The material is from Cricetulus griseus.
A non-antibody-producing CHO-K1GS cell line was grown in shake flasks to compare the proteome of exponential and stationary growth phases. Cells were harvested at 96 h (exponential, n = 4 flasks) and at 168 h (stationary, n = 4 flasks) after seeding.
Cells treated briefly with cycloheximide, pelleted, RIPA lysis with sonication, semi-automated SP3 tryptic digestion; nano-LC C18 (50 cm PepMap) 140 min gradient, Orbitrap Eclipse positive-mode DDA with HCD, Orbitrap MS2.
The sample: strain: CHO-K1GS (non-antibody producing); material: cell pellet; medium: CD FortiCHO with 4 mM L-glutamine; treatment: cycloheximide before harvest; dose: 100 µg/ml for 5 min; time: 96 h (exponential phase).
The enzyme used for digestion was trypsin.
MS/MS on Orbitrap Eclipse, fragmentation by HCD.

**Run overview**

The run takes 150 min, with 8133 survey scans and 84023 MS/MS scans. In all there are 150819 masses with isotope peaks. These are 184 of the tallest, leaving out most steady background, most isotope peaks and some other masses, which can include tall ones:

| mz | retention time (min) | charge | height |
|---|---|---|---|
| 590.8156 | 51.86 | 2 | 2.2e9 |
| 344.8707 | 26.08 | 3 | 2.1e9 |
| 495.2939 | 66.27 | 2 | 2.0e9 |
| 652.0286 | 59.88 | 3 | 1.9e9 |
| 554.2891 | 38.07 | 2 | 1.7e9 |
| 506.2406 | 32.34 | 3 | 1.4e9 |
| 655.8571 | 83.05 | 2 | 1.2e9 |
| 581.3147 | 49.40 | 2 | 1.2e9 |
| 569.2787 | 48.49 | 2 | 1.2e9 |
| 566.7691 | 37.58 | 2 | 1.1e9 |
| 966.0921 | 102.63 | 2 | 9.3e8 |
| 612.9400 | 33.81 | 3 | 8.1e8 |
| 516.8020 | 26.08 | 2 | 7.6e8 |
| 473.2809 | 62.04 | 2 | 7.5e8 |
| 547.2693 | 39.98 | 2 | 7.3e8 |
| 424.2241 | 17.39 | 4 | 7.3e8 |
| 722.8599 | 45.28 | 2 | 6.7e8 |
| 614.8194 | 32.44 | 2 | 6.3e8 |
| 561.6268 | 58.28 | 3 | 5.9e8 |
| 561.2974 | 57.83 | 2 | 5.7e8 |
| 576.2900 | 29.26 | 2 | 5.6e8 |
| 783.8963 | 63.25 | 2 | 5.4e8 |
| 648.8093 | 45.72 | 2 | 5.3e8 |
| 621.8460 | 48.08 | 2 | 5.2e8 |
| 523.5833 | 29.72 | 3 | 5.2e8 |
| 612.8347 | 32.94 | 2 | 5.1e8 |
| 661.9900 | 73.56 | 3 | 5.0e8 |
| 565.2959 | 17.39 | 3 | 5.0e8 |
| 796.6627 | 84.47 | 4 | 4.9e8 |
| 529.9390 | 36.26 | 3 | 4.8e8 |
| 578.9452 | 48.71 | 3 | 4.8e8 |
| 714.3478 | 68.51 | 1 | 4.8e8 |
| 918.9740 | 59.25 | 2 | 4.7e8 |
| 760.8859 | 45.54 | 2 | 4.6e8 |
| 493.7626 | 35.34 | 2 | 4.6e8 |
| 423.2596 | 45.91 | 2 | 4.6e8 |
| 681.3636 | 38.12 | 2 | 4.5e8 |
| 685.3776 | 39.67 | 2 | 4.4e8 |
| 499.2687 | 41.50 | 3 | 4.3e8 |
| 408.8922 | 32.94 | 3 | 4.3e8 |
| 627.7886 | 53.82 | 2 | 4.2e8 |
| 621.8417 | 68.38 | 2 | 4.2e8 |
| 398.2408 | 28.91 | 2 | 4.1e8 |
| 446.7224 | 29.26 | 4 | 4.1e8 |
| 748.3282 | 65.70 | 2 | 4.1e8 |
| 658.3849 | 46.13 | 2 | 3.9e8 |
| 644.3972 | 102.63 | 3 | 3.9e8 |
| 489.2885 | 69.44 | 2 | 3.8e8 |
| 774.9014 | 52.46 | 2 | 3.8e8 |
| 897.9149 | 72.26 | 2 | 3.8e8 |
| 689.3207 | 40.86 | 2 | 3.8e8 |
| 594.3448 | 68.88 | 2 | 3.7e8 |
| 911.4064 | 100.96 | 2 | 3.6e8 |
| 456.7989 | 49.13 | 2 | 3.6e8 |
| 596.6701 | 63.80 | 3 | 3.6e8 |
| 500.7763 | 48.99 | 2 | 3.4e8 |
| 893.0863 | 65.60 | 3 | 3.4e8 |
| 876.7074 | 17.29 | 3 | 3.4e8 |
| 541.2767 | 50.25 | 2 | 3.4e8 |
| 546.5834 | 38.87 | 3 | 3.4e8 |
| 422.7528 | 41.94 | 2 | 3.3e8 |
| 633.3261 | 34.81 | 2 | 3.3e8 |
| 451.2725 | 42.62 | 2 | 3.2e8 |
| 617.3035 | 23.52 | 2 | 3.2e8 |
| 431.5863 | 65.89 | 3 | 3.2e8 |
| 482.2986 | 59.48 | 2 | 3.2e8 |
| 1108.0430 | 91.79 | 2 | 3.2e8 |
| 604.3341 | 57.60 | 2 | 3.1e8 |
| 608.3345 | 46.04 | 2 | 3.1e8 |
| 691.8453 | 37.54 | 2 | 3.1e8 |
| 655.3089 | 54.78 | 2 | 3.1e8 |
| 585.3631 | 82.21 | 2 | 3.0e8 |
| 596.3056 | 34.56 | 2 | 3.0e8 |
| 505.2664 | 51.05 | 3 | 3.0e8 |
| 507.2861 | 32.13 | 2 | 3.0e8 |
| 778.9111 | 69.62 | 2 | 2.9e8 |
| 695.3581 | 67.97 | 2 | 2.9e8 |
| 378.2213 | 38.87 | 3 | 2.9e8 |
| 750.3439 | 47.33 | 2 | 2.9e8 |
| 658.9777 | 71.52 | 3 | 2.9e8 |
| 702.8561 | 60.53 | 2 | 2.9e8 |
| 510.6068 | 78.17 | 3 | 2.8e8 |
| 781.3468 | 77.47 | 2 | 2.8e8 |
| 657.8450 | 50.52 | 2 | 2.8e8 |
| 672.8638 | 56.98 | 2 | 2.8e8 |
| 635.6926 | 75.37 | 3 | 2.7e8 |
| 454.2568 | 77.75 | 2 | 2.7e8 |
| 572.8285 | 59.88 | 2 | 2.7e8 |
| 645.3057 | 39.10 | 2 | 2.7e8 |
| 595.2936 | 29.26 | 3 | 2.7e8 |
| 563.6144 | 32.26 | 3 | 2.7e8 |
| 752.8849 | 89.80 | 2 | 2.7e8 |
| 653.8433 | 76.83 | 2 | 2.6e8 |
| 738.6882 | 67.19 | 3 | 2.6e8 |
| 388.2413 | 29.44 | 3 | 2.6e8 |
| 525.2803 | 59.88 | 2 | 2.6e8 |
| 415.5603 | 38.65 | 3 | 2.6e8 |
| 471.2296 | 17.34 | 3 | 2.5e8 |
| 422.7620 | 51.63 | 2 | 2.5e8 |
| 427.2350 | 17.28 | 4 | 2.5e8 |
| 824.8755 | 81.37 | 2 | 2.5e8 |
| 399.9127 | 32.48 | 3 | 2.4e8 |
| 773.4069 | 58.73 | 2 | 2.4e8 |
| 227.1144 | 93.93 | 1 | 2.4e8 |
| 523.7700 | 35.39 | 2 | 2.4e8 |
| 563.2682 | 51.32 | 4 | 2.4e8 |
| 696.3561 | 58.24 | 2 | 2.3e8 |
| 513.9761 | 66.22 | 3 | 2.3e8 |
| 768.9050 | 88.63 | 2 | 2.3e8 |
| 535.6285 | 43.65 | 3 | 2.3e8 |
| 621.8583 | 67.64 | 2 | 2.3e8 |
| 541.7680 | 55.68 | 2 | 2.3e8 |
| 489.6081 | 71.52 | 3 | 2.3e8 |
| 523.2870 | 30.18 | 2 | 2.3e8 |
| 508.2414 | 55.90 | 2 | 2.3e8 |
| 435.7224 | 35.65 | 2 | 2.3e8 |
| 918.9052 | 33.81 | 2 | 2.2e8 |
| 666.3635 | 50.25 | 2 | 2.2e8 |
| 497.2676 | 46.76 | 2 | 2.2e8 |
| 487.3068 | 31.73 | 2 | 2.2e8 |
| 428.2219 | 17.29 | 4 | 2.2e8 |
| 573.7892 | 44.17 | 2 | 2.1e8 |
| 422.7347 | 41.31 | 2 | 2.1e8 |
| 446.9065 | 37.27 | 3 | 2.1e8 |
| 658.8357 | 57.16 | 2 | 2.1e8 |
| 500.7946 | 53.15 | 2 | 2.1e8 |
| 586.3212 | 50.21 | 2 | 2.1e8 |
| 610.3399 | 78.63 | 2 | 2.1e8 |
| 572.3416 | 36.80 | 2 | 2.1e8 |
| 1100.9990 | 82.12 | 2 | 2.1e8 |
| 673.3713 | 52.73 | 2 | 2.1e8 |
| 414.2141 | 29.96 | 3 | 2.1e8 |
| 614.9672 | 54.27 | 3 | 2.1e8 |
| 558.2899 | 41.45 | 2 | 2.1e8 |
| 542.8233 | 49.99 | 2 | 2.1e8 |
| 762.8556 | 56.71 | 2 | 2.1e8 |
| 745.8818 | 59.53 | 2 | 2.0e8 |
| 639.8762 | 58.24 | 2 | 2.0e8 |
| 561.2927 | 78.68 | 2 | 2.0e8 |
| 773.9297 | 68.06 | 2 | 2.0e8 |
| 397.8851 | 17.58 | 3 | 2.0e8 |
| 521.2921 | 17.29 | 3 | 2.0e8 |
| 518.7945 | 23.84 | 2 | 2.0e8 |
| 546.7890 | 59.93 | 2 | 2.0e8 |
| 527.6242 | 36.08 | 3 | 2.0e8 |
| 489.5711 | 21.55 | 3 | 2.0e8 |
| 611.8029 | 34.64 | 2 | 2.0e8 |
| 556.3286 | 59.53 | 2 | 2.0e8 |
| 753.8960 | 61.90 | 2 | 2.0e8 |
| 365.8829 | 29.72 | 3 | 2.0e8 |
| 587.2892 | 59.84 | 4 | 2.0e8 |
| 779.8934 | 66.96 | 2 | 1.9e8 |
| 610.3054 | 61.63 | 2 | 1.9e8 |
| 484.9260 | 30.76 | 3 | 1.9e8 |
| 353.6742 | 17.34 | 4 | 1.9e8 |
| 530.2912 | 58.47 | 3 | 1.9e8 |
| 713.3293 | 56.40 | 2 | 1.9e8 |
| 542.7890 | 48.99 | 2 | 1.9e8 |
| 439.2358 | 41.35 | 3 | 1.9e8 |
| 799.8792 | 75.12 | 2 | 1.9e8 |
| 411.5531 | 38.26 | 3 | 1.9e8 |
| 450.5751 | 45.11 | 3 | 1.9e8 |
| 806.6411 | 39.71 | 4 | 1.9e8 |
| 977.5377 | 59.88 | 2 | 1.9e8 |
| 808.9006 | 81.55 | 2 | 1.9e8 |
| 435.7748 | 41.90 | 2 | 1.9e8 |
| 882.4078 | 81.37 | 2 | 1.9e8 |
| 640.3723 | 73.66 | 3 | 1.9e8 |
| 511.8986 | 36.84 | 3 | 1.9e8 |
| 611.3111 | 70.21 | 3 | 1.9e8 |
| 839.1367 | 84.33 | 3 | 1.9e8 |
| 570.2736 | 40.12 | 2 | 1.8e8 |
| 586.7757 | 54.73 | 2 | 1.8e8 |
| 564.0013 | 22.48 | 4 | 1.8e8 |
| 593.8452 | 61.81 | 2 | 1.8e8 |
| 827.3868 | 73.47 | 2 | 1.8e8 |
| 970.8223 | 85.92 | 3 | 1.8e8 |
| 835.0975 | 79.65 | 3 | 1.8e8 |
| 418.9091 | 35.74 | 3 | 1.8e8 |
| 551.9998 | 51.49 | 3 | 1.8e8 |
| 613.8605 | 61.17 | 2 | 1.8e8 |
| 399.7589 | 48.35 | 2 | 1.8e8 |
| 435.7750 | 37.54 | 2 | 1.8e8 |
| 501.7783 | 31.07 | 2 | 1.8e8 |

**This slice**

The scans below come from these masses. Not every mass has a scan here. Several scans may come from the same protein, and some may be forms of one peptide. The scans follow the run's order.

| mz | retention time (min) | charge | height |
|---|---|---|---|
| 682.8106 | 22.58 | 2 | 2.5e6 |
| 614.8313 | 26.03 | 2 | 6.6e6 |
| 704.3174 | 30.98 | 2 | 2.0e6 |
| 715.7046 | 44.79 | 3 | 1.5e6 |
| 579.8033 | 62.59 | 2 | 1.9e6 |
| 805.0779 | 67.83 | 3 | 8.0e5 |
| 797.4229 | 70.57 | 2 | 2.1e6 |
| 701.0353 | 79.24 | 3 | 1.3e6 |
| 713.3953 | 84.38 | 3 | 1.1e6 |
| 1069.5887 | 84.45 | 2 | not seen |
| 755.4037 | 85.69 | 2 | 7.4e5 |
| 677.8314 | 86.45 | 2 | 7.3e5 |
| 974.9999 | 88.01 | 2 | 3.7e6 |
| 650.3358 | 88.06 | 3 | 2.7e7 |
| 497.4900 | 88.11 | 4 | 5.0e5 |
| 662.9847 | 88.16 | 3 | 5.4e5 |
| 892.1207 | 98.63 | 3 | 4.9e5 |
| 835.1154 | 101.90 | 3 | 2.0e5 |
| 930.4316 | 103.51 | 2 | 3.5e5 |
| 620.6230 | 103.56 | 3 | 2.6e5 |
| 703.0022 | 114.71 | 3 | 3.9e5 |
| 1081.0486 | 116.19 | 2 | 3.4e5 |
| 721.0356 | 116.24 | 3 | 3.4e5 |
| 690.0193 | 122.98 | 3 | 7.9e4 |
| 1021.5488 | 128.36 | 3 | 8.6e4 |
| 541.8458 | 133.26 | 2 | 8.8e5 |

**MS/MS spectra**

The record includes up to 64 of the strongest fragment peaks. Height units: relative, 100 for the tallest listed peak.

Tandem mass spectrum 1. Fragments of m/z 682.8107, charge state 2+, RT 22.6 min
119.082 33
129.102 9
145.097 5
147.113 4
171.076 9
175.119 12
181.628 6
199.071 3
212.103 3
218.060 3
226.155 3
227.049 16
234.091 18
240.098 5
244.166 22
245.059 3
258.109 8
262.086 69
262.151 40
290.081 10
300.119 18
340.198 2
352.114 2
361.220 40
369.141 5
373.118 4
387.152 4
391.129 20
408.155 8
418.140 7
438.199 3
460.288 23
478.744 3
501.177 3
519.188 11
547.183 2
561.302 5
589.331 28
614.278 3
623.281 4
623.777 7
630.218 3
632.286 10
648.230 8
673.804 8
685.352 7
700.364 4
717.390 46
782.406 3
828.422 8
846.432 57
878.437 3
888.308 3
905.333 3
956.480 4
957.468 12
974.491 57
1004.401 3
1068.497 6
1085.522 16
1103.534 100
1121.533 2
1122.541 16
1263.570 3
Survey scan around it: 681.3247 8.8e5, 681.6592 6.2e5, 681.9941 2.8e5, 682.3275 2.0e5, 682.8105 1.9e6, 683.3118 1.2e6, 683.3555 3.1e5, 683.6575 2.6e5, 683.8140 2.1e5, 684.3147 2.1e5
Assigned peaks:
  175.12 y1+
  262.15 y2+
  361.22 y3+
  460.29 y4+
  589.33 y5+
  717.39 y6+
  846.43 y7+
  974.49 y8+
  1103.53 y9+
  1263.57 y10+
  632.29 y10++
  262.09 b2+
  391.13 b3+
  519.19 b4+
  648.23 b5+
  905.33 b7+
  1004.40 b8+
  700.36 y6-NH3+
  828.42 y7-H2O+
  956.48 y8-H2O+
  957.47 y8-NH3+
  478.74 y8-H2O++
  1085.52 y9-H2O+
  623.28 y10-H2O++
  623.78 y10-NH3++
  373.12 b3-H2O+
  501.18 b4-H2O+
  630.22 b5-H2O+
  888.31 b7-NH3+
  234.09 a2+
  673.80 precursor-H2O++
  240.10 int(EQ-H2O)
  258.11 int(EQ)
  290.08 int(C[Carbamidomethyl]E)
  369.14 int(EQE-H2O)
  387.15 int(EQE)
  418.14 int(C[Carbamidomethyl]EQ)
  547.18 int(C[Carbamidomethyl]EQE)
Candidate: TC[Carbamidomethyl]EQEQEVVSR [99%]
From: Drebrin-like protein (Dbnl, G3HM98)

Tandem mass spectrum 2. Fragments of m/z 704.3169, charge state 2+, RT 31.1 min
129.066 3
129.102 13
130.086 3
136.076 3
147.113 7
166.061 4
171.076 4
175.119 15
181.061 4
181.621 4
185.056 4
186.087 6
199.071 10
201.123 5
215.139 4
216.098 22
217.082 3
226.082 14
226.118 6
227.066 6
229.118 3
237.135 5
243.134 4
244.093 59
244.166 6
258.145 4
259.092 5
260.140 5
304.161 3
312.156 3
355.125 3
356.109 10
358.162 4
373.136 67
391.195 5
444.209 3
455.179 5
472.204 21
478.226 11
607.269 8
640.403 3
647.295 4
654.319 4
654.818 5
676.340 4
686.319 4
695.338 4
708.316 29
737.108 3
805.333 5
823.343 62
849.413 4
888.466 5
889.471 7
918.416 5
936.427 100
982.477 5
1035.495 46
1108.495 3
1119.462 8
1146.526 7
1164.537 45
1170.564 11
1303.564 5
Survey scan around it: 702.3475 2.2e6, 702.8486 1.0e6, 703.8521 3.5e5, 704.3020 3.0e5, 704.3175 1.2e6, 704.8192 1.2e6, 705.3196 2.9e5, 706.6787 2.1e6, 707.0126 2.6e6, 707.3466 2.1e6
Assigned peaks:
  175.12 y1+
  304.16 y2+
  391.20 y3+
  478.23 y4+
  607.27 y5+
  708.32 y6+
  823.34 y7+
  936.43 y8+
  1035.50 y9+
  1164.54 y10+
  647.30 y11++
  244.09 b2+
  373.14 b3+
  472.20 b4+
  805.33 y7-H2O+
  918.42 y8-H2O+
  1146.53 y10-H2O+
  226.08 b2-H2O+
  227.07 b2-NH3+
  355.13 b3-H2O+
  356.11 b3-NH3+
  455.18 b4-NH3+
  216.10 a2+
  444.21 a4+
  199.07 int(DT-H2O)
  201.12 int(EV-CO)
  217.08 int(DT)
  229.12 int(EV)
  259.09 int(EE)
  358.16 int(EEV)
Candidate: NEEVLDTESSER [99%]
From: Neogenin (I79_008978, G3HEJ4)

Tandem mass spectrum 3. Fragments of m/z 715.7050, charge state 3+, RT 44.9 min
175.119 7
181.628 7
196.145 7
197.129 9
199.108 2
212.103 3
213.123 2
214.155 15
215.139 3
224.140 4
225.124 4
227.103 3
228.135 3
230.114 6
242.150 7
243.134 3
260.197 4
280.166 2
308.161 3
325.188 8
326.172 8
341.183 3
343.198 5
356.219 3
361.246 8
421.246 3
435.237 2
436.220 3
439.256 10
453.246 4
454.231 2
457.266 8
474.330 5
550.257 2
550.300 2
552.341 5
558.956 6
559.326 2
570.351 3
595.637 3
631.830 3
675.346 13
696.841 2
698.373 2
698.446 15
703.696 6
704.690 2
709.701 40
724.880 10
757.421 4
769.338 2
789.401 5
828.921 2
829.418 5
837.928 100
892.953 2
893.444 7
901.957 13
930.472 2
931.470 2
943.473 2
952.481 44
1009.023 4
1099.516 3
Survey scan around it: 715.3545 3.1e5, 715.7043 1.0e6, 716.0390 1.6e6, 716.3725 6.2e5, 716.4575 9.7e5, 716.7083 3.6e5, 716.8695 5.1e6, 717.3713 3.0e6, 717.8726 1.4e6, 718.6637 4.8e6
Assigned peaks:
  175.12 y1+
  559.33 y5+
  280.17 y5++
  757.42 y7+
  550.30 y10++
  631.83 y11++
  675.35 y12++
  724.88 y13++
  789.40 y14++
  837.93 y15++
  901.96 y16++
  952.48 y17++
  1009.02 y18++
  242.15 b2+
  343.20 b3+
  892.95 b16++
  828.92 y15-H2O++
  829.42 y15-NH3++
  893.44 y16-NH3++
  943.47 y17-H2O++
  224.14 b2-H2O+
  225.12 b2-NH3+
  325.19 b3-H2O+
  326.17 b3-NH3+
  453.25 b4-H2O+
  454.23 b4-NH3+
  214.16 a2+
  709.70 precursor-H2O+++
  197.13 int(LT-H2O)
  199.11 int(PT)
  212.10 int(TQ-H2O)
  215.14 int(LT)
  227.10 int(PE)
  230.11 int(TQ)
Candidate: QLTQPEVSYGREPTPTVSR [99%]
From: Drebrin-like protein (Dbnl, G3HM98)

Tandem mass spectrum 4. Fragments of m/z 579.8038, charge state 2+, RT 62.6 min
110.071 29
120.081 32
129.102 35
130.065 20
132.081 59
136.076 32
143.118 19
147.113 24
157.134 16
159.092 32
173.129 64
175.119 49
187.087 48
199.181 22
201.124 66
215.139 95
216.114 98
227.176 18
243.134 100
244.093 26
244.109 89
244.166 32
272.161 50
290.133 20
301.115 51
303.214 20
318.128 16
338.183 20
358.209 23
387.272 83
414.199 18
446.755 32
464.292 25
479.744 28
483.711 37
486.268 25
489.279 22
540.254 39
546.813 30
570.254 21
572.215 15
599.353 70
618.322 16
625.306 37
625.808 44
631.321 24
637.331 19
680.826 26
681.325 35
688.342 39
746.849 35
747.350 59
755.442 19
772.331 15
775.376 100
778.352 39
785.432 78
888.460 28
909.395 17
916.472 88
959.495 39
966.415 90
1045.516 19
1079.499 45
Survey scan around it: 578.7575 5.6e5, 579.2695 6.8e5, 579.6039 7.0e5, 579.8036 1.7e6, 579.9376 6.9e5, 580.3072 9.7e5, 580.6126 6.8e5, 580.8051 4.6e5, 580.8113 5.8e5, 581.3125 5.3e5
Assigned peaks:
  147.11 y1+
  244.17 y2+
  358.21 y3+
  486.27 y4+
  599.35 y5+
  785.43 y6+
  916.47 y7+
  1045.52 y8+
  243.13 b2+
  129.10 y1-H2O+
  215.14 a2+
  159.09 immonium W
Candidate: LEMWLQNPK [99%]
From: Integrator complex subunit 1 (H671_4g13127, A0A061I5S7)
Probable second peptide in the scan: GWDQGLLGMC[Carbamidomethyl]EGEKR, 3+, precursor 579.27. Ions: y1+ 175.12, b2+ 244.11, y2+ 303.21, y4+ 489.28, y5+ 618.32, y6+ 778.35, y7+ 909.40, y8+ 966.42, y9+ 1079.50

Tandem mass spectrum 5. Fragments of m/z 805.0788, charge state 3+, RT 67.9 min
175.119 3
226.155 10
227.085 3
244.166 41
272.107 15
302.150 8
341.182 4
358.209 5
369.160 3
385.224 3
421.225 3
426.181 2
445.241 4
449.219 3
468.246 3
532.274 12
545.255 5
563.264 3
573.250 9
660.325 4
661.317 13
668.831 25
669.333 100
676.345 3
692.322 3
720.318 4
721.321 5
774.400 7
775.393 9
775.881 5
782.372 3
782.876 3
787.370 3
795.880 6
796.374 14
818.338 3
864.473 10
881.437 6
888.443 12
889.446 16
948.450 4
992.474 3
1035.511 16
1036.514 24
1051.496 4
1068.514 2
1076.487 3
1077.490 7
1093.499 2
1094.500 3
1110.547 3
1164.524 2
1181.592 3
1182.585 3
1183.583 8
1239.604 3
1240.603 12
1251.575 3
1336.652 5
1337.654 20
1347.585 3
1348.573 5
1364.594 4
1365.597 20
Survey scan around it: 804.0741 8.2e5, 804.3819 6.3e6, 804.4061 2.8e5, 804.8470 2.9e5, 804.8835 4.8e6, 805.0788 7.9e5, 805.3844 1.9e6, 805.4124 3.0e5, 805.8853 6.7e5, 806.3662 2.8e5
Assigned peaks:
  468.25 y4+
  881.44 y8+
  1110.55 y10+
  1181.59 y11+
  864.47 b7+
  992.47 y9-NH3+
  1251.58 y12-NH3+
Candidate: SIVIHWQPPSSATQN[Deamidated]GQITGYK [50%]
From: Neogenin (I79_008978, G3HEJ4), if the peptide is right

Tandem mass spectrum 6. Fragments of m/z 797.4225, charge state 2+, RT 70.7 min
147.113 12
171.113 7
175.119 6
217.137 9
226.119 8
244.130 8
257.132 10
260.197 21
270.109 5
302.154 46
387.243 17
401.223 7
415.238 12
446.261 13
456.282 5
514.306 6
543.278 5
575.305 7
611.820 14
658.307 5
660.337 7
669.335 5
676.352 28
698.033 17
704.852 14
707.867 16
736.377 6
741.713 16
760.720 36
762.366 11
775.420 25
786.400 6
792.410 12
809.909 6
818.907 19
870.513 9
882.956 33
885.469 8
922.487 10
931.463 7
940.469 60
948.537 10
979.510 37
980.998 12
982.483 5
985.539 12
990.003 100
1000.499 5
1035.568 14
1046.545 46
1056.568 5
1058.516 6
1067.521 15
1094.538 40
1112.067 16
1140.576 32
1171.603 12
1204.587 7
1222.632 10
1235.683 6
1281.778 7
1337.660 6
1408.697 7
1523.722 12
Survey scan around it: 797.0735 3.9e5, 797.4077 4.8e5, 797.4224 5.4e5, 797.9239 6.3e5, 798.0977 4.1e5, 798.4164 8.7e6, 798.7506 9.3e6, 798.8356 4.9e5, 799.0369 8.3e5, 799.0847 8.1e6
Assigned peaks:
  147.11 y1+
  446.26 y9++
  948.54 y10+
  1035.57 y11+
  1235.68 y13+
  270.11 b3-H2O+
Candidate: DATASLSGTSALTGLTK [90%]
From: Integrator complex subunit 1 (H671_4g13127, A0A061I5S7)
Probable second peptide in the scan: LGMIVDKIDADKDGFVTEGELK, 3+, precursor 798.42. Ions: b2+ 171.11, y2+ 260.20, b3+ 302.15, b4+ 415.24, b5+ 514.31, y5+ 575.31, y6+ 676.35, y7+ 775.42, b8+ 870.51, y8+ 922.49, y9+ 979.51, b9+ 985.54, y10+ 1094.54, b11+ 1171.60, y11+ 1222.63, y12+ 1337.66, y13+ 1408.70, y14+ 1523.72

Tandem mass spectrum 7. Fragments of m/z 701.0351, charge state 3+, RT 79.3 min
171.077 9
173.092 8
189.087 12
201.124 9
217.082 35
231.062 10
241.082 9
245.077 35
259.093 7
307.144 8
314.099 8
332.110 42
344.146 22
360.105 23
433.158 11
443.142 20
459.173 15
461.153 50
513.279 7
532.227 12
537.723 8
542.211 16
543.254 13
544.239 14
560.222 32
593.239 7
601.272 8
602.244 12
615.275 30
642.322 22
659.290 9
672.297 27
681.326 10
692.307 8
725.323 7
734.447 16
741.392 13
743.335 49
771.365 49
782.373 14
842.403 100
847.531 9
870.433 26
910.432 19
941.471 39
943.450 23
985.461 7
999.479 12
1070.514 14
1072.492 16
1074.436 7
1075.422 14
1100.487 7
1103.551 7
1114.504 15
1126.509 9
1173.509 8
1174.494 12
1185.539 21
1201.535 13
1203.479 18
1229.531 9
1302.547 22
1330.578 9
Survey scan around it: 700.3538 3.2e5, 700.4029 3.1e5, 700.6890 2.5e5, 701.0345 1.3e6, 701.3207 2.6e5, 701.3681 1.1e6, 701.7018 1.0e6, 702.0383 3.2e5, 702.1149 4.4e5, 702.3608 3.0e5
Assigned peaks:
  307.14 y2+
  681.33 y6+
  782.37 y7+
  910.43 y9+
  1126.51 y11+
  734.45 b7+
  847.53 b8+
Candidate: VPVPEVLLQSEGATSSSIC[Carbamidomethyl]K [90%]
From: Integrator complex subunit 1 (H671_4g13127, A0A061I5S7)

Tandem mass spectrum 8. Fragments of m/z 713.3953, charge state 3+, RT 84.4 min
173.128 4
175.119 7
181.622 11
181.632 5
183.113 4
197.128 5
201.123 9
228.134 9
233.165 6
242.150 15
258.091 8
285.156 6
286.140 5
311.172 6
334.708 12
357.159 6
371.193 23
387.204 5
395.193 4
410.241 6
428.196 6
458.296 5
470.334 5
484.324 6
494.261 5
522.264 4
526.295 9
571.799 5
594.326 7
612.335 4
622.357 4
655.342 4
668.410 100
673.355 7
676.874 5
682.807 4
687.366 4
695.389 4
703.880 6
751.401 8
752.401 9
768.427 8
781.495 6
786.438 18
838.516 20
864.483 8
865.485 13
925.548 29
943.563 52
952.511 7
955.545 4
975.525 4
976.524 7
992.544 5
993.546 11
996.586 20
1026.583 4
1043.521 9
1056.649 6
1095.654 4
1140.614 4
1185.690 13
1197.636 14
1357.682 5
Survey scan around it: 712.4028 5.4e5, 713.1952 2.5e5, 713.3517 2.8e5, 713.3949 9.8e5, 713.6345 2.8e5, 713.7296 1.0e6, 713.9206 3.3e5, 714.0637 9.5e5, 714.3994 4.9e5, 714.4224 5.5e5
Assigned peaks:
  175.12 y1+
  484.32 y4+
  668.41 y6+
  334.71 y6++
  781.50 y7+
  838.52 y8+
  925.55 y9+
  996.59 y10+
  1095.65 y11+
  676.87 y13++
  201.12 b2+
  673.36 b7+
  786.44 b8+
  1043.52 b10+
  1357.68 b14+
  183.11 b2-H2O+
  655.34 b7-H2O+
  768.43 b8-H2O+
  865.49 b9-H2O+
  173.13 a2+
  197.13 int(PV)
  258.09 int(PC[Carbamidomethyl])
  357.16 int(PC[Carbamidomethyl]V)
  428.20 int(PC[Carbamidomethyl]VA)
Candidate: VTGQSTVLPC[Carbamidomethyl]VASGLPSPVIR [99%]
From: Neogenin (I79_008978, G3HEJ4)
Probable second peptide in the scan: LNGFQLENFTLK, 2+, precursor 712.38. Ions: b2+ 228.13, b3+ 285.16, y5+ 622.36, y6+ 751.40, y7+ 864.48, y8+ 992.54

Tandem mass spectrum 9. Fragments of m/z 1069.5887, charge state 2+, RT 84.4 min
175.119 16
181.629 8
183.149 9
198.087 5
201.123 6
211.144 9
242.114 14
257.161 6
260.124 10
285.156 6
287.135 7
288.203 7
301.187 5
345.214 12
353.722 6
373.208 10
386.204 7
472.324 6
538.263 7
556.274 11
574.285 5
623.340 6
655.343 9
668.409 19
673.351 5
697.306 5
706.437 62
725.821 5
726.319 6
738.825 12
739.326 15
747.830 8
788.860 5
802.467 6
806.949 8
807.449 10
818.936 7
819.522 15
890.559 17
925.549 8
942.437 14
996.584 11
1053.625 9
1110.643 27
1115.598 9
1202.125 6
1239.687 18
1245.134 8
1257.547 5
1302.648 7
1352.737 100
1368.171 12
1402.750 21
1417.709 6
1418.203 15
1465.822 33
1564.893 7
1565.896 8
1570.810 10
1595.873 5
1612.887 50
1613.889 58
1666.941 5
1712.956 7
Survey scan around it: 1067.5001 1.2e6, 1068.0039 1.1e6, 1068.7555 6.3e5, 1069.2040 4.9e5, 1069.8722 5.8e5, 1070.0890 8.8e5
The same neutral mass as scan 8, in a different charge state and at about the same time. Recurring here: scan 8's b2+, b7+, y1+, y6+, y9+ and y10+.
Assigned peaks:
  175.12 y1+
  288.20 y2+
  668.41 y6+
  925.55 y9+
  996.58 y10+
  1352.74 y13+
  1465.82 y14+
  1564.89 y15+
  201.12 b2+
  386.20 b4+
  574.29 b6+
  673.35 b7+
  556.27 b6-H2O+
  655.34 b7-H2O+
  287.14 int(TGQ)
  1565.90 y15+ isotope
Candidate: VTGQSTVLPC[Carbamidomethyl]VASGLPSPVIR [99%]
From: Neogenin (I79_008978, G3HEJ4)

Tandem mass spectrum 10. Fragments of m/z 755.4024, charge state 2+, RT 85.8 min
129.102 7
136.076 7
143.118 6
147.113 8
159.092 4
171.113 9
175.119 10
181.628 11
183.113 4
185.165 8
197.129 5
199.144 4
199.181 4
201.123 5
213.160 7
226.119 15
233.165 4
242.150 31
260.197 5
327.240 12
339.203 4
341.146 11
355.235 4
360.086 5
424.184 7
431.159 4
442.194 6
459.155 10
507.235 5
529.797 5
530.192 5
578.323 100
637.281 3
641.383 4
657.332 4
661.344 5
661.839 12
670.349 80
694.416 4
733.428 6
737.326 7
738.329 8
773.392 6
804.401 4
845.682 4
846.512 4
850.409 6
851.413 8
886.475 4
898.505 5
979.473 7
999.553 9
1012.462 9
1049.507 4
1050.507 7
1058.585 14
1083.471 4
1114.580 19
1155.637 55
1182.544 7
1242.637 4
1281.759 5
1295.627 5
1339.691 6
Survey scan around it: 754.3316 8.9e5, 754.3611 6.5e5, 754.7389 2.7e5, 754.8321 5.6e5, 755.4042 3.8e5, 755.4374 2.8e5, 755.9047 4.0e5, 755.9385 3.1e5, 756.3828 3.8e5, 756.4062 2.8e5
Assigned peaks:
  147.11 y1+
  260.20 y2+
  694.42 y6+
  898.51 y8+
  999.55 y9+
  1114.58 y10+
  1242.64 y11+
  1339.69 y12+
  670.35 y12++
  171.11 b2+
  129.10 y1-H2O+
  661.34 y12-H2O++
  661.84 y12-NH3++
  143.12 a2+
  341.15 int(PQD)
  442.19 int(PQDT)
Candidate: AVPQDTGFSSLFLK [99%]
From: Integrator complex subunit 1 (H671_4g13127, A0A061I5S7)
Probable second peptide in the scan: LGALPPDISTLGSLR, 2+, precursor 755.44. Ions: y1+ 175.12, b3+ 242.15, b4+ 355.24, y10+ 1058.59, y11+ 1155.64

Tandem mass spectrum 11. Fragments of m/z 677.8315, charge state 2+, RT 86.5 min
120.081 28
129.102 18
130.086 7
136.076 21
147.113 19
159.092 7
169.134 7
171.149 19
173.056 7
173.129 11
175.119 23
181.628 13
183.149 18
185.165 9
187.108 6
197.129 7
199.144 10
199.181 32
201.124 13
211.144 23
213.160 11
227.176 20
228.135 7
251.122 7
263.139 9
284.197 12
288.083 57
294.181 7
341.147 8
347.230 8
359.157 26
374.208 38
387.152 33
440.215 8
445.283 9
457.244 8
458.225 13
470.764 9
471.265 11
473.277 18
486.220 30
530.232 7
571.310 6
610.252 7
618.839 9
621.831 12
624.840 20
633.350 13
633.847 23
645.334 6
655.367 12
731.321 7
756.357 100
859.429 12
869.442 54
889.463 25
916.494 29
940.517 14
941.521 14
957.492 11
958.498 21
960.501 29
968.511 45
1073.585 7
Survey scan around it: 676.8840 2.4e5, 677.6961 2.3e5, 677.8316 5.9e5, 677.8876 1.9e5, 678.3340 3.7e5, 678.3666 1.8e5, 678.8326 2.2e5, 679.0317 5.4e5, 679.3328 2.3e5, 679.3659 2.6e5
Assigned peaks:
  147.11 y1+
  294.18 y2+
  457.24 y3+
  756.36 y6+
  869.44 y7+
  968.51 y8+
  173.06 b2+
  288.08 b3+
  387.15 b4+
  486.22 b5+
  129.10 y1-H2O+
  130.09 y1-NH3+
  440.22 y3-NH3+
  359.16 a4+
  458.23 a5+
  610.25 int(PSDYF)
  120.08 immonium F
  136.08 immonium Y
Candidate: N[Deamidated]GDVVIPSDYFK [98%]
From: Neogenin (I79_008978, G3HEJ4)

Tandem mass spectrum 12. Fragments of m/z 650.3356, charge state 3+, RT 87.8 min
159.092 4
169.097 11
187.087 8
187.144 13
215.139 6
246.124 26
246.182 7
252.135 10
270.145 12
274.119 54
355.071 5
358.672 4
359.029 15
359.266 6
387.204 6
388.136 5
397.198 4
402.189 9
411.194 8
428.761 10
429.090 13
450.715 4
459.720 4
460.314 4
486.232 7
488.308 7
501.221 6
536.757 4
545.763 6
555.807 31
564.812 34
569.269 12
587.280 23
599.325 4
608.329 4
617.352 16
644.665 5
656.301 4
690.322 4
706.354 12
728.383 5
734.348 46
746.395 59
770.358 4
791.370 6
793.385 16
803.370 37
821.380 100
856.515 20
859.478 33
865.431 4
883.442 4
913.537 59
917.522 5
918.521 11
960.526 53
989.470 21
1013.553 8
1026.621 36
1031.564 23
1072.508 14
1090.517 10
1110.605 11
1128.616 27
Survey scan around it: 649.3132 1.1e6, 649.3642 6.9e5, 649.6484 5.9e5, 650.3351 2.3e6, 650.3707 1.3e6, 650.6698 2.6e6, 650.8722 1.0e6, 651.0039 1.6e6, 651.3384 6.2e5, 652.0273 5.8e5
Assigned peaks:
  246.18 y2+
  359.27 y3+
  488.31 y4+
  617.35 y5+
  746.40 y6+
  859.48 y7+
  960.53 y8+
  1031.56 y9+
  1128.62 y10+
  564.81 y10++
  608.33 y11++
  486.23 b4+
  587.28 b5+
  734.35 b6+
  821.38 b7+
  411.19 b7++
  459.72 b8++
  989.47 b9+
  1090.52 b10+
  545.76 b10++
  728.38 y6-H2O+
  1013.55 y9-H2O+
  1110.61 y10-H2O+
  555.81 y10-H2O++
  599.33 y11-H2O++
  569.27 b5-H2O+
  358.67 b6-H2O++
  803.37 b7-H2O+
  402.19 b7-H2O++
  450.72 b8-H2O++
  1072.51 b10-H2O+
  536.76 b10-H2O++
  706.35 a6+
  793.39 a7+
  644.67 precursor-NH3+++
  169.10 int(PA)
  187.14 int(TI-CO)
  215.14 int(TI)
  252.14 int(PAT-H2O)
  270.15 int(PAT)
  388.14 int(EEE)
  501.22 int(IEEE)
Candidate: DRDVTFSPATIEEELVK [99%]
From: Mesencephalic astrocyte-derived neurotrophic factor (I79_006608, G3H8A8)
Probable second peptide in the scan: SWLGPEAVSLLK, 2+, precursor 650.37. Ions: b2+ 274.12, b3+ 387.20, y4+ 460.31, y8+ 856.52, y9+ 913.54, y10+ 1026.62

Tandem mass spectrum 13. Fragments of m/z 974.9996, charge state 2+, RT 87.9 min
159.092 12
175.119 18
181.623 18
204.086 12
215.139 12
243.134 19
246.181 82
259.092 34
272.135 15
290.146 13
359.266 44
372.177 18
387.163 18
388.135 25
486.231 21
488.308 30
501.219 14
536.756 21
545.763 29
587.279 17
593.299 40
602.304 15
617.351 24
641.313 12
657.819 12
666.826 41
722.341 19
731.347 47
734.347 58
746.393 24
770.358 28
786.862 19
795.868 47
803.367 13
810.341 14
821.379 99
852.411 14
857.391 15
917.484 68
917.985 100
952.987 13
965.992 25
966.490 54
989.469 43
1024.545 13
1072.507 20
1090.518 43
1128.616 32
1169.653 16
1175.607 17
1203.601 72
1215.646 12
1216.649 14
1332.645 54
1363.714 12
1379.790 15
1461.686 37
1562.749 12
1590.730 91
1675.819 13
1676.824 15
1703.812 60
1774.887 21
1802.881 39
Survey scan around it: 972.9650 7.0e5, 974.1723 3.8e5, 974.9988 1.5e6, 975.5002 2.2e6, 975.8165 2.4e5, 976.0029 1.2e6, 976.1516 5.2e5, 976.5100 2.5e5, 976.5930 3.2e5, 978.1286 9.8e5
The same neutral mass as scan 12, at another charge and at about the same time. The peaks in common include that scan's b10+, b10++, y2+, y3+, y4+, y5+, y6+ and y10+.
Assigned peaks:
  246.18 y2+
  359.27 y3+
  488.31 y4+
  617.35 y5+
  746.39 y6+
  1128.62 y10+
  1215.65 y11+
  917.48 y16++
  272.14 b2+
  387.16 b3+
  486.23 b4+
  587.28 b5+
  734.35 b6+
  821.38 b7+
  989.47 b9+
  1090.52 b10+
  545.76 b10++
  1203.60 b11+
  602.30 b11++
  1332.65 b12+
  666.83 b12++
  1461.69 b13+
  731.35 b13++
  1590.73 b14+
  795.87 b14++
  1703.81 b15+
  852.41 b15++
  1802.88 b16+
  803.37 b7-H2O+
  1072.51 b10-H2O+
  536.76 b10-H2O++
  593.30 b11-H2O++
  657.82 b12-H2O++
  722.34 b13-H2O++
  786.86 b14-H2O++
  1175.61 a11+
  1675.82 a15+
  1774.89 a16+
  965.99 precursor-H2O++
  966.49 precursor-NH3++
  215.14 int(TI)
  243.13 int(IE)
  259.09 int(EE)
  372.18 int(IEE)
  388.14 int(EEE)
  501.22 int(IEEE)
  641.31 int(PATIEE)
  917.99 y16++ isotope
  1216.65 y11+ isotope
  1676.82 a15+ isotope
Candidate: DRDVTFSPATIEEELVK [99%]
From: Mesencephalic astrocyte-derived neurotrophic factor (I79_006608, G3H8A8)

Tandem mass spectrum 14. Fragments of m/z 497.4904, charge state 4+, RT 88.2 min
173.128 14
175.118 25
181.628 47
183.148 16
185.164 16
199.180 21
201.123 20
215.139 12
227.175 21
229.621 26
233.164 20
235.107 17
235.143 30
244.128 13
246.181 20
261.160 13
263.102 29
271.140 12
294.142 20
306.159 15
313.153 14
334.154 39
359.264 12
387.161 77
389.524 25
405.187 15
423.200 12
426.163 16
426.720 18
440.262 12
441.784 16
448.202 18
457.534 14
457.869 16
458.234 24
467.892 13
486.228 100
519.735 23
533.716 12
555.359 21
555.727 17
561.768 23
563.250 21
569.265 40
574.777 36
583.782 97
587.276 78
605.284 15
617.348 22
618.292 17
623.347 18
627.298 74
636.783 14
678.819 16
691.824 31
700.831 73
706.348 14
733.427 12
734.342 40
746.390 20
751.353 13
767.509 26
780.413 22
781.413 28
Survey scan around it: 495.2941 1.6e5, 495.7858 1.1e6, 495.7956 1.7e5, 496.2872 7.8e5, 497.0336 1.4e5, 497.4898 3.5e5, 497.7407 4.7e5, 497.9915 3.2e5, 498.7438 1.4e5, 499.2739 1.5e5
Against scan 12, this peptide measures about 37.95 Da heavier. The peaks in common include that scan's b4+, b5+, b6+, y2+, y3+ and y5+. Shifted by that mass, divided by the ion's charge: that scan's y10++ to 583.78, y11++ to 627.30.
Assigned peaks:
  246.18 y2+
  359.26 y3+
  617.35 y5+
  583.78 y10++
  627.30 y11++
  700.83 y12++
  751.35 y13++
  387.16 b3+
  486.23 b4+
  587.28 b5+
  294.14 b5++
  734.34 b6+
  574.78 y10-H2O++
  618.29 y11-H2O++
  691.82 y12-H2O++
  235.11 b4-NH3++
  569.27 b5-H2O+
  458.23 a4+
  706.35 a6+
  173.13 int(VT-CO)
  201.12 int(VT)
  215.14 int(TI)
Candidate: DRDVTFSPATIEEELVK and a calcium ion in place of two protons (+37.947 Da), position not fixed by the fragments [90%]
From: Mesencephalic astrocyte-derived neurotrophic factor (I79_006608, G3H8A8)

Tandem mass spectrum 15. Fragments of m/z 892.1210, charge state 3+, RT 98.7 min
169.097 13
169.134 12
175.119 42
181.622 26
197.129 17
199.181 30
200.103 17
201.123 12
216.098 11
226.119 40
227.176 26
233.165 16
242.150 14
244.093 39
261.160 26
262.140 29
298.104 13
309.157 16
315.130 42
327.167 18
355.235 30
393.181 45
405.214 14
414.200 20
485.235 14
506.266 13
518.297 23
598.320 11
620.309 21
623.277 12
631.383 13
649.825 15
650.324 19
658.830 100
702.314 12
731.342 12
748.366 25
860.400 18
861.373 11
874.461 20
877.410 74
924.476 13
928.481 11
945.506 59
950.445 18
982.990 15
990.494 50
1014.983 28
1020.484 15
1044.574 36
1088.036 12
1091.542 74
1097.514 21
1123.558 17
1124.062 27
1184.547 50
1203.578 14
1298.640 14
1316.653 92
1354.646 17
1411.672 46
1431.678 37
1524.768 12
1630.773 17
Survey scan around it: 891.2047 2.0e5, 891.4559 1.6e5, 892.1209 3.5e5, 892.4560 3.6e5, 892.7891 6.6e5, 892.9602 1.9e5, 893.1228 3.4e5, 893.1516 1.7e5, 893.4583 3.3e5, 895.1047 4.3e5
Assigned peaks:
  262.14 y2+
  393.18 y3+
  506.27 y4+
  620.31 y5+
  748.37 y6+
  877.41 y7+
  990.49 y8+
  1091.54 y9+
  1316.65 y11+
  658.83 y11++
  1431.68 y12+
  1630.77 y14+
  227.18 b2+
  355.24 b3+
  518.30 b4+
  631.38 b5+
  874.46 b7+
  945.51 b8+
  1044.57 b9+
  731.34 y6-NH3+
  1298.64 y11-H2O+
  649.83 y11-H2O++
  928.48 b8-NH3+
  199.18 a2+
  200.10 int(QA)
  216.10 int(DQ-CO)
  226.12 int(PQ)
  242.15 int(LQ)
  244.09 int(DQ)
  309.16 int(PQT-H2O)
  315.13 int(DQA)
  327.17 int(PQT)
  405.21 int(LQY)
  414.20 int(DQAV)
  485.24 int(LEQN)
  650.32 y11-H2O++ isotope
Candidate: LLQYLDQAVAQDPQTLEQNIMDK [99%]
From: Integrator complex subunit 1 (H671_4g13127, A0A061I5S7)

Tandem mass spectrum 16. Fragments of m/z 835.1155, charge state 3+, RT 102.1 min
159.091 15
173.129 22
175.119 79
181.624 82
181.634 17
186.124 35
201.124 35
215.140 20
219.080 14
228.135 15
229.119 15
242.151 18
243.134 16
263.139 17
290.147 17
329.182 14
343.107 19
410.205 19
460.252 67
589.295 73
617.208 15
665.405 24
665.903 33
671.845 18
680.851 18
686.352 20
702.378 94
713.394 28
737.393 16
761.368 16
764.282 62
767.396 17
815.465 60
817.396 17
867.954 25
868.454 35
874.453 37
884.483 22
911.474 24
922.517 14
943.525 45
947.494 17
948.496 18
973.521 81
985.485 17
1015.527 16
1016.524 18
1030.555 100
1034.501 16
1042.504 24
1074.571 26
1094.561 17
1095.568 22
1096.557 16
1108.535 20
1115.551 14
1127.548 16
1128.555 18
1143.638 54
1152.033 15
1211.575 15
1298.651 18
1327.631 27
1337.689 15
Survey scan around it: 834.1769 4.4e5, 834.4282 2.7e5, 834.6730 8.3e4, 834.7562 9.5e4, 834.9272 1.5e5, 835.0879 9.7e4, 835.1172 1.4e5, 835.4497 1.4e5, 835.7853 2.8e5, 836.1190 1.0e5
Assigned peaks:
  175.12 y1+
  290.15 y2+
  460.25 y4+
  589.30 y5+
  702.38 y6+
  815.47 y7+
  943.53 y8+
  1030.56 y9+
  1143.64 y10+
  922.52 y17++
  761.37 b7+
  874.45 b8+
  973.52 b9+
  1074.57 b10+
  680.85 b13++
  737.39 b14++
  671.85 b13-H2O++
  173.13 int(VT-CO)
  201.12 int(VT)
  215.14 int(TL)
  229.12 int(LD)
  242.15 int(QL)
  329.18 int(QLS)
Candidate: KSDVTETLVTGTQLSQLIEGLDR [99%]
From: Neogenin (I79_008978, G3HEJ4)
Probable second peptide in the scan: EIQGFFSFPVDNLR, 2+, precursor 834.93. Ions: b2+ 243.13, y6+ 713.39, y8+ 947.49, y9+ 1094.56, y11+ 1298.65

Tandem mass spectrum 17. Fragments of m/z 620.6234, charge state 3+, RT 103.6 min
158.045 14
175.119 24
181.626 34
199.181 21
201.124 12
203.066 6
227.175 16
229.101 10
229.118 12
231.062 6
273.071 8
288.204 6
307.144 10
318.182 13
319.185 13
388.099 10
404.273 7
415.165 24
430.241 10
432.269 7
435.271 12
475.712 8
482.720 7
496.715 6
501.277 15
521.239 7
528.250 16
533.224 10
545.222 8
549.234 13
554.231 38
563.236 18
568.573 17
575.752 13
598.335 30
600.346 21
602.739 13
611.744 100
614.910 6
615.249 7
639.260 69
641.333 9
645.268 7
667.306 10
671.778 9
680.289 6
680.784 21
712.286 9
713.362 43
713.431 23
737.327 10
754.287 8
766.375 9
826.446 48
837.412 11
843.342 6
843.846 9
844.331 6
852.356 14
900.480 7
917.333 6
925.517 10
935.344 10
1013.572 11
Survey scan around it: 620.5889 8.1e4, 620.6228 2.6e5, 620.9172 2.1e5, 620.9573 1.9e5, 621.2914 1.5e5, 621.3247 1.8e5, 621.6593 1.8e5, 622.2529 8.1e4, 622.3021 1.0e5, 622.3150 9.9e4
Assigned peaks:
  175.12 y1+
  288.20 y2+
  435.27 y3+
  598.34 y4+
  713.36 y5+
  826.45 y6+
  925.52 y7+
  545.22 b5+
  935.34 b8+
  917.33 b8-H2O+
Candidate: ADEQTTC[Carbamidomethyl]EVLDYFLR [99%]
From: Integrator complex subunit 1 (H671_4g13127, A0A061I5S7)

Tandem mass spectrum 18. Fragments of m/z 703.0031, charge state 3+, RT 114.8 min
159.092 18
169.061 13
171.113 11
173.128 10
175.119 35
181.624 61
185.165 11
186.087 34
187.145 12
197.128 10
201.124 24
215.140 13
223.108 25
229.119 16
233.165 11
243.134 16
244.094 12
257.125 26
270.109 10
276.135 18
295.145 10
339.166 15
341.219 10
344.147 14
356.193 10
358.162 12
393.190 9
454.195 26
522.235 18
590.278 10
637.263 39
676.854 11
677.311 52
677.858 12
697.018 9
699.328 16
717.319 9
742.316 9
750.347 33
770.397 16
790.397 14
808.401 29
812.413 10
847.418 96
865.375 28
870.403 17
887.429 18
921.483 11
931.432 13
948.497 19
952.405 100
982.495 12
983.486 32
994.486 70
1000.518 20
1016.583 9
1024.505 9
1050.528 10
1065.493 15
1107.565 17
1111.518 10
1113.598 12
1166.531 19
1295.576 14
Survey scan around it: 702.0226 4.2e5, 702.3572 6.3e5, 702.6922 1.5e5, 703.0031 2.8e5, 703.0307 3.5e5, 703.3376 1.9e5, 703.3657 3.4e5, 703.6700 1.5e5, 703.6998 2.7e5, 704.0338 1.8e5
Assigned peaks:
  175.12 y1+
  393.19 y3+
  522.24 y4+
  637.26 y5+
  750.35 y6+
  865.38 y7+
  952.41 y8+
  1065.49 y9+
  1166.53 y10+
  1295.58 y11+
  186.09 b2+
  257.13 b3+
  356.19 b4+
  699.33 b7+
  812.41 b8+
  169.06 b2-NH3+
  339.17 b4-NH3+
  1024.51 b10-H2O+
  344.15 int(VED)
  358.16 int(IDE)
Candidate: GQAVEDVLETLSDIDEMSR [99%]
From: Integrator complex subunit 1 (H671_4g13127, A0A061I5S7)
Probable second peptide in the scan: GPYDVANLGLLFGLSENEAK, 3+, precursor 703.03. Ions: y5+ 590.28, y6+ 677.31, b7+ 717.32, y7+ 790.40, y8+ 847.42, b9+ 887.43, y9+ 994.49, b10+ 1000.52, y10+ 1107.57, b11+ 1113.60

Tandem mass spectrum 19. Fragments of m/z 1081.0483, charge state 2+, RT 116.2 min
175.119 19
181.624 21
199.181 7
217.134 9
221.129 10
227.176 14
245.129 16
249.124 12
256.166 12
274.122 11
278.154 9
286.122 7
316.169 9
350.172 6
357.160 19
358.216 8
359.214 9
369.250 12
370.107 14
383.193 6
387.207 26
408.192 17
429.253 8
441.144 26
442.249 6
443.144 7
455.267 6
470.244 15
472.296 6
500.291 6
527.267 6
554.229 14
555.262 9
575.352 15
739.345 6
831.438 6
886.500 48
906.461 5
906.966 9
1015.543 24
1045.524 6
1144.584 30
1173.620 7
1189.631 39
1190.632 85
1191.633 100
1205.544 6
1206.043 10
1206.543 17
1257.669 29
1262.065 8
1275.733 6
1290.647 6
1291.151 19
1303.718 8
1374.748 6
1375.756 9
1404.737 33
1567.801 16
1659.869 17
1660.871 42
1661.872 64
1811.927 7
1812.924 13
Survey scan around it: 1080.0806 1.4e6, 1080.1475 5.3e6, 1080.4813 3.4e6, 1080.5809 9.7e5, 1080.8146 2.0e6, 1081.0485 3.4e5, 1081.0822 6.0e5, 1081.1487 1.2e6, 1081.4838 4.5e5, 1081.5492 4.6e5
Assigned peaks:
  175.12 y1+
  575.35 y5+
  886.50 y8+
  1015.54 y9+
  1144.58 y10+
  1257.67 y11+
  1404.74 y12+
  1567.80 y13+
  1811.93 y15+
  906.46 y15++
  249.12 b2+
  350.17 b3+
  739.35 b6-H2O+
  221.13 a2+
  408.19 int(PFY)
  555.26 int(PFYF)
  906.97 y15++ isotope
  1812.92 y15+ isotope
Candidate: TFTPFYFLEEPVDTLSVR [99%]
From: Neogenin (I79_008978, G3HEJ4)
Probable second peptide in the scan: ILMAAPGMAIPPFIMNTLEK, 2+, precursor 1079.58. Ions: b2+ 227.18, b3+ 358.22, b4+ 429.25, b5+ 500.29, y10+ 1189.63

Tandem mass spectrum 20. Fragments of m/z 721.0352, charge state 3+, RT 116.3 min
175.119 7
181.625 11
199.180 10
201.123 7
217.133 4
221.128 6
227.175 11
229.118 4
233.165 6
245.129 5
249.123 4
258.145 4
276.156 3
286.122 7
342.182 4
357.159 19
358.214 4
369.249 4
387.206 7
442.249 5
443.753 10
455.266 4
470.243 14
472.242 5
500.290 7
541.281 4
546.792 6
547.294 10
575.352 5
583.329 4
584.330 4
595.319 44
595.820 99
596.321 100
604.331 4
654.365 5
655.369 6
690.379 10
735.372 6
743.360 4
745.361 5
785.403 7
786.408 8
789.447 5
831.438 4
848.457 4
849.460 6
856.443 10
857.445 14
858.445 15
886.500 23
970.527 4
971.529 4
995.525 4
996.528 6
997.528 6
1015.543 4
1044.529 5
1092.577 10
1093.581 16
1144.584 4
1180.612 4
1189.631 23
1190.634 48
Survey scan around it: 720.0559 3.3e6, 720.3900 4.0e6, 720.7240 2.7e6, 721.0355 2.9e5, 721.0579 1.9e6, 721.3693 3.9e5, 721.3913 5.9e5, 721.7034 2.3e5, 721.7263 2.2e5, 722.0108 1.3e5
Same neutral mass as scan 19, in a different charge state and at about the same time. Recurring here: scan 19's b2+, y1+, y5+, y8+, y9+ and y10+.
Assigned peaks:
  175.12 y1+
  575.35 y5+
  690.38 y6+
  789.45 y7+
  886.50 y8+
  443.75 y8++
  1015.54 y9+
  1144.58 y10+
  249.12 b2+
  997.53 y9-H2O+
  221.13 a2+
Candidate: TFTPFYFLEEPVDTLSVR [90%]
From: Neogenin (I79_008978, G3HEJ4)
Probable second peptide in the scan: ILMAAPGMAIPPFIMNTLEK, 3+, precursor 720.06. Ions: b2+ 227.18, y2+ 276.16, b3+ 358.21, b5+ 500.29, y5+ 604.33, b7+ 654.37, y6+ 735.37, b8+ 785.40, y7+ 848.46, b9+ 856.44, y8+ 995.53, y9+ 1092.58, y10+ 1189.63

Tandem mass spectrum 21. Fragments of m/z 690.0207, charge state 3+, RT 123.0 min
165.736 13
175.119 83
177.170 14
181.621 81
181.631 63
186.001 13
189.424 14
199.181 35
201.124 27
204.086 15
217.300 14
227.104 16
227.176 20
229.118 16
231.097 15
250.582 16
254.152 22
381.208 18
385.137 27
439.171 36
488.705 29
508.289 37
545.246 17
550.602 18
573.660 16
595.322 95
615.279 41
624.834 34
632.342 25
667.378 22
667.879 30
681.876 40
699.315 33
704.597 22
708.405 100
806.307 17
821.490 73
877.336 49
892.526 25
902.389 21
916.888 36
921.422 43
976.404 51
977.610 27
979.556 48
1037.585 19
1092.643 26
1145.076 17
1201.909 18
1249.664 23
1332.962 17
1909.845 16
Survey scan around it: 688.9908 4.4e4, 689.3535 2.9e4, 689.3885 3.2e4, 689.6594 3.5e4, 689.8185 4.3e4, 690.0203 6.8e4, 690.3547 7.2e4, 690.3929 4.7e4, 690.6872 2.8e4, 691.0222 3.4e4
Assigned peaks:
  175.12 y1+
  508.29 y4+
  595.32 y5+
  708.41 y6+
  821.49 y7+
  892.53 y8+
  979.56 y9+
  1092.64 y10+
  806.31 b8+
  877.34 b9+
  976.40 b10+
Candidate: PSC[Carbamidomethyl]STASDAVLSALLSVFSR [99%]
From: Integrator complex subunit 1 (H671_4g13127, A0A061I5S7)

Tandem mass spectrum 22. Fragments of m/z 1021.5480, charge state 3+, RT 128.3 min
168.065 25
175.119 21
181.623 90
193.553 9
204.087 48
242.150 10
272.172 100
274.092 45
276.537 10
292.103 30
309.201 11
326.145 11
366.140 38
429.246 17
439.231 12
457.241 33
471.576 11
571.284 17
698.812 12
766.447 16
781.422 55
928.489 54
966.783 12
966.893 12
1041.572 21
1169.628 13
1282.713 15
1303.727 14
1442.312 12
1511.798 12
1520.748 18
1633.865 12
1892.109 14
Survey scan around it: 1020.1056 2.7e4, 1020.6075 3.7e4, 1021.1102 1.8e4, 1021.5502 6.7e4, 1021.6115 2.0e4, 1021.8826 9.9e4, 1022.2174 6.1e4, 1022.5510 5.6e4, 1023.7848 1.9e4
Assigned peaks:
  175.12 y1+
  272.17 y2+
  571.28 y5+
  781.42 y7+
  928.49 y8+
  1041.57 y9+
  1169.63 y10+
  1282.71 y11+
  457.24 b5+
  766.45 b8+
  1520.75 b16+
  439.23 b5-H2O+
  429.25 a5+
  242.15 int(LQ)
Candidate: AGTQVPVLGPEDDLAGIFLQIFPLSPDPR [90%]
From: Integrator complex subunit 1 (H671_4g13127, A0A061I5S7)

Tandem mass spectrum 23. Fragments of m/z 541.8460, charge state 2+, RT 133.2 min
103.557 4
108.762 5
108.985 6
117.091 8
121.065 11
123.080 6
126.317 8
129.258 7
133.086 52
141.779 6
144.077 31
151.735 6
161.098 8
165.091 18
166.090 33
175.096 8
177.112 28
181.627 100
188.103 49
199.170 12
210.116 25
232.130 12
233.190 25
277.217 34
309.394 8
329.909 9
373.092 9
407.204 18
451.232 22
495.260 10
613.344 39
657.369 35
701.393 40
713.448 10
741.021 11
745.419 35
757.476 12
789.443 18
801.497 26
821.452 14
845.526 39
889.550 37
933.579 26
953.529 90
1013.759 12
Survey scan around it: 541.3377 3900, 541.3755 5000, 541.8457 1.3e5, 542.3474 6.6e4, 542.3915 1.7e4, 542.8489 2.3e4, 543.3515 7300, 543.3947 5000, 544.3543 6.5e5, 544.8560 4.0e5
Assigned peaks:
  613.34 b6+
Candidate: EASVILPILK [60%]
From: SEC14 domain and spectrin repeat-containing protein 1 (Sestd1, G3HAC7), if the peptide is right

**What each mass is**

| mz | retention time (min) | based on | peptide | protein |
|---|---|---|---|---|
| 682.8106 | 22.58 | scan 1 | TC[Carbamidomethyl]EQEQEVVSR | Dbnl |
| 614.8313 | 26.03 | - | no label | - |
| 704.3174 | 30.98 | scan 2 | NEEVLDTESSER | Neogenin (G3HEJ4) |
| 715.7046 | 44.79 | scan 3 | QLTQPEVSYGREPTPTVSR | Dbnl |
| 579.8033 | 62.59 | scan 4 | LEMWLQNPK | Integrator complex subunit 1 (A0A061I5S7) |
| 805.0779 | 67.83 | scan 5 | SIVIHWQPPSSATQN[Deamidated]GQITGYK (only a guess) | Neogenin (G3HEJ4), if the peptide is right |
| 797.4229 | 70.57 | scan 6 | DATASLSGTSALTGLTK | Integrator complex subunit 1 (A0A061I5S7) |
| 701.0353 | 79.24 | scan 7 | VPVPEVLLQSEGATSSSIC[Carbamidomethyl]K | Integrator complex subunit 1 (A0A061I5S7) |
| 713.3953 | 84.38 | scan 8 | VTGQSTVLPC[Carbamidomethyl]VASGLPSPVIR | Neogenin (G3HEJ4) |
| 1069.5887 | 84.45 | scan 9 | VTGQSTVLPC[Carbamidomethyl]VASGLPSPVIR | Neogenin (G3HEJ4) |
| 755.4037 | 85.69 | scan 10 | AVPQDTGFSSLFLK | Integrator complex subunit 1 (A0A061I5S7) |
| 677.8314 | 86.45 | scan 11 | N[Deamidated]GDVVIPSDYFK | Neogenin (G3HEJ4) |
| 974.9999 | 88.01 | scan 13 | DRDVTFSPATIEEELVK | Mesencephalic astrocyte-derived neurotrophic factor (G3H8A8) |
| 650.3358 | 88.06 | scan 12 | DRDVTFSPATIEEELVK | Mesencephalic astrocyte-derived neurotrophic factor (G3H8A8) |
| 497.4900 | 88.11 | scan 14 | DRDVTFSPATIEEELVK and a calcium ion in place of two protons (+37.947 Da), position not fixed by the fragments | Mesencephalic astrocyte-derived neurotrophic factor (G3H8A8) |
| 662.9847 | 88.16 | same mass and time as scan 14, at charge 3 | DRDVTFSPATIEEELVK with a calcium ion in place of two protons (+37.947 Da) (unlocalised) | Mesencephalic astrocyte-derived neurotrophic factor (G3H8A8) |
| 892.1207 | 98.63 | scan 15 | LLQYLDQAVAQDPQTLEQNIMDK | Integrator complex subunit 1 (A0A061I5S7) |
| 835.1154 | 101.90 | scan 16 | KSDVTETLVTGTQLSQLIEGLDR | Neogenin (G3HEJ4) |
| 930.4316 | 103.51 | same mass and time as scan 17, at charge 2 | ADEQTTC[Carbamidomethyl]EVLDYFLR | Integrator complex subunit 1 (A0A061I5S7) |
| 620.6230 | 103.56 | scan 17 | ADEQTTC[Carbamidomethyl]EVLDYFLR | Integrator complex subunit 1 (A0A061I5S7) |
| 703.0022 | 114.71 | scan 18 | GQAVEDVLETLSDIDEMSR | Integrator complex subunit 1 (A0A061I5S7) |
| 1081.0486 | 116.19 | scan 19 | TFTPFYFLEEPVDTLSVR | Neogenin (G3HEJ4) |
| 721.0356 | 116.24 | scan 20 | TFTPFYFLEEPVDTLSVR | Neogenin (G3HEJ4) |
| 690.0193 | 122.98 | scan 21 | PSC[Carbamidomethyl]STASDAVLSALLSVFSR | Integrator complex subunit 1 (A0A061I5S7) |
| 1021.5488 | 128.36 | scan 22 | AGTQVPVLGPEDDLAGIFLQIFPLSPDPR | Integrator complex subunit 1 (A0A061I5S7) |
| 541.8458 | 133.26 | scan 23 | EASVILPILK (uncertain) | Sestd1, if the peptide is right |

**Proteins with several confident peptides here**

- Scans 1 and 3: 2 peptides of Drebrin-like protein (Dbnl, G3HM98). These scans cover residues 237-247 and 294-312 of its 433 residues.
- Scans 2, 8, 9, 11, 16, 19 and 20: 5 peptides of Neogenin (I79_008978, G3HEJ4). These scans cover residues 35-52, 247-267, 271-282, 363-374 and 665-687 of its 1405 residues. Scan 5 may belong here too.
- Scans 4, 6, 7, 10, 15, 17, 18, 21 and 22: 9 peptides of Integrator complex subunit 1 (H671_4g13127, A0A061I5S7). These scans cover residues 60-76, 371-379, 963-977, 1107-1126, 1261-1283, 1350-1378, 1456-1469, 1861-1880 and 2103-2121 of its 2236 residues.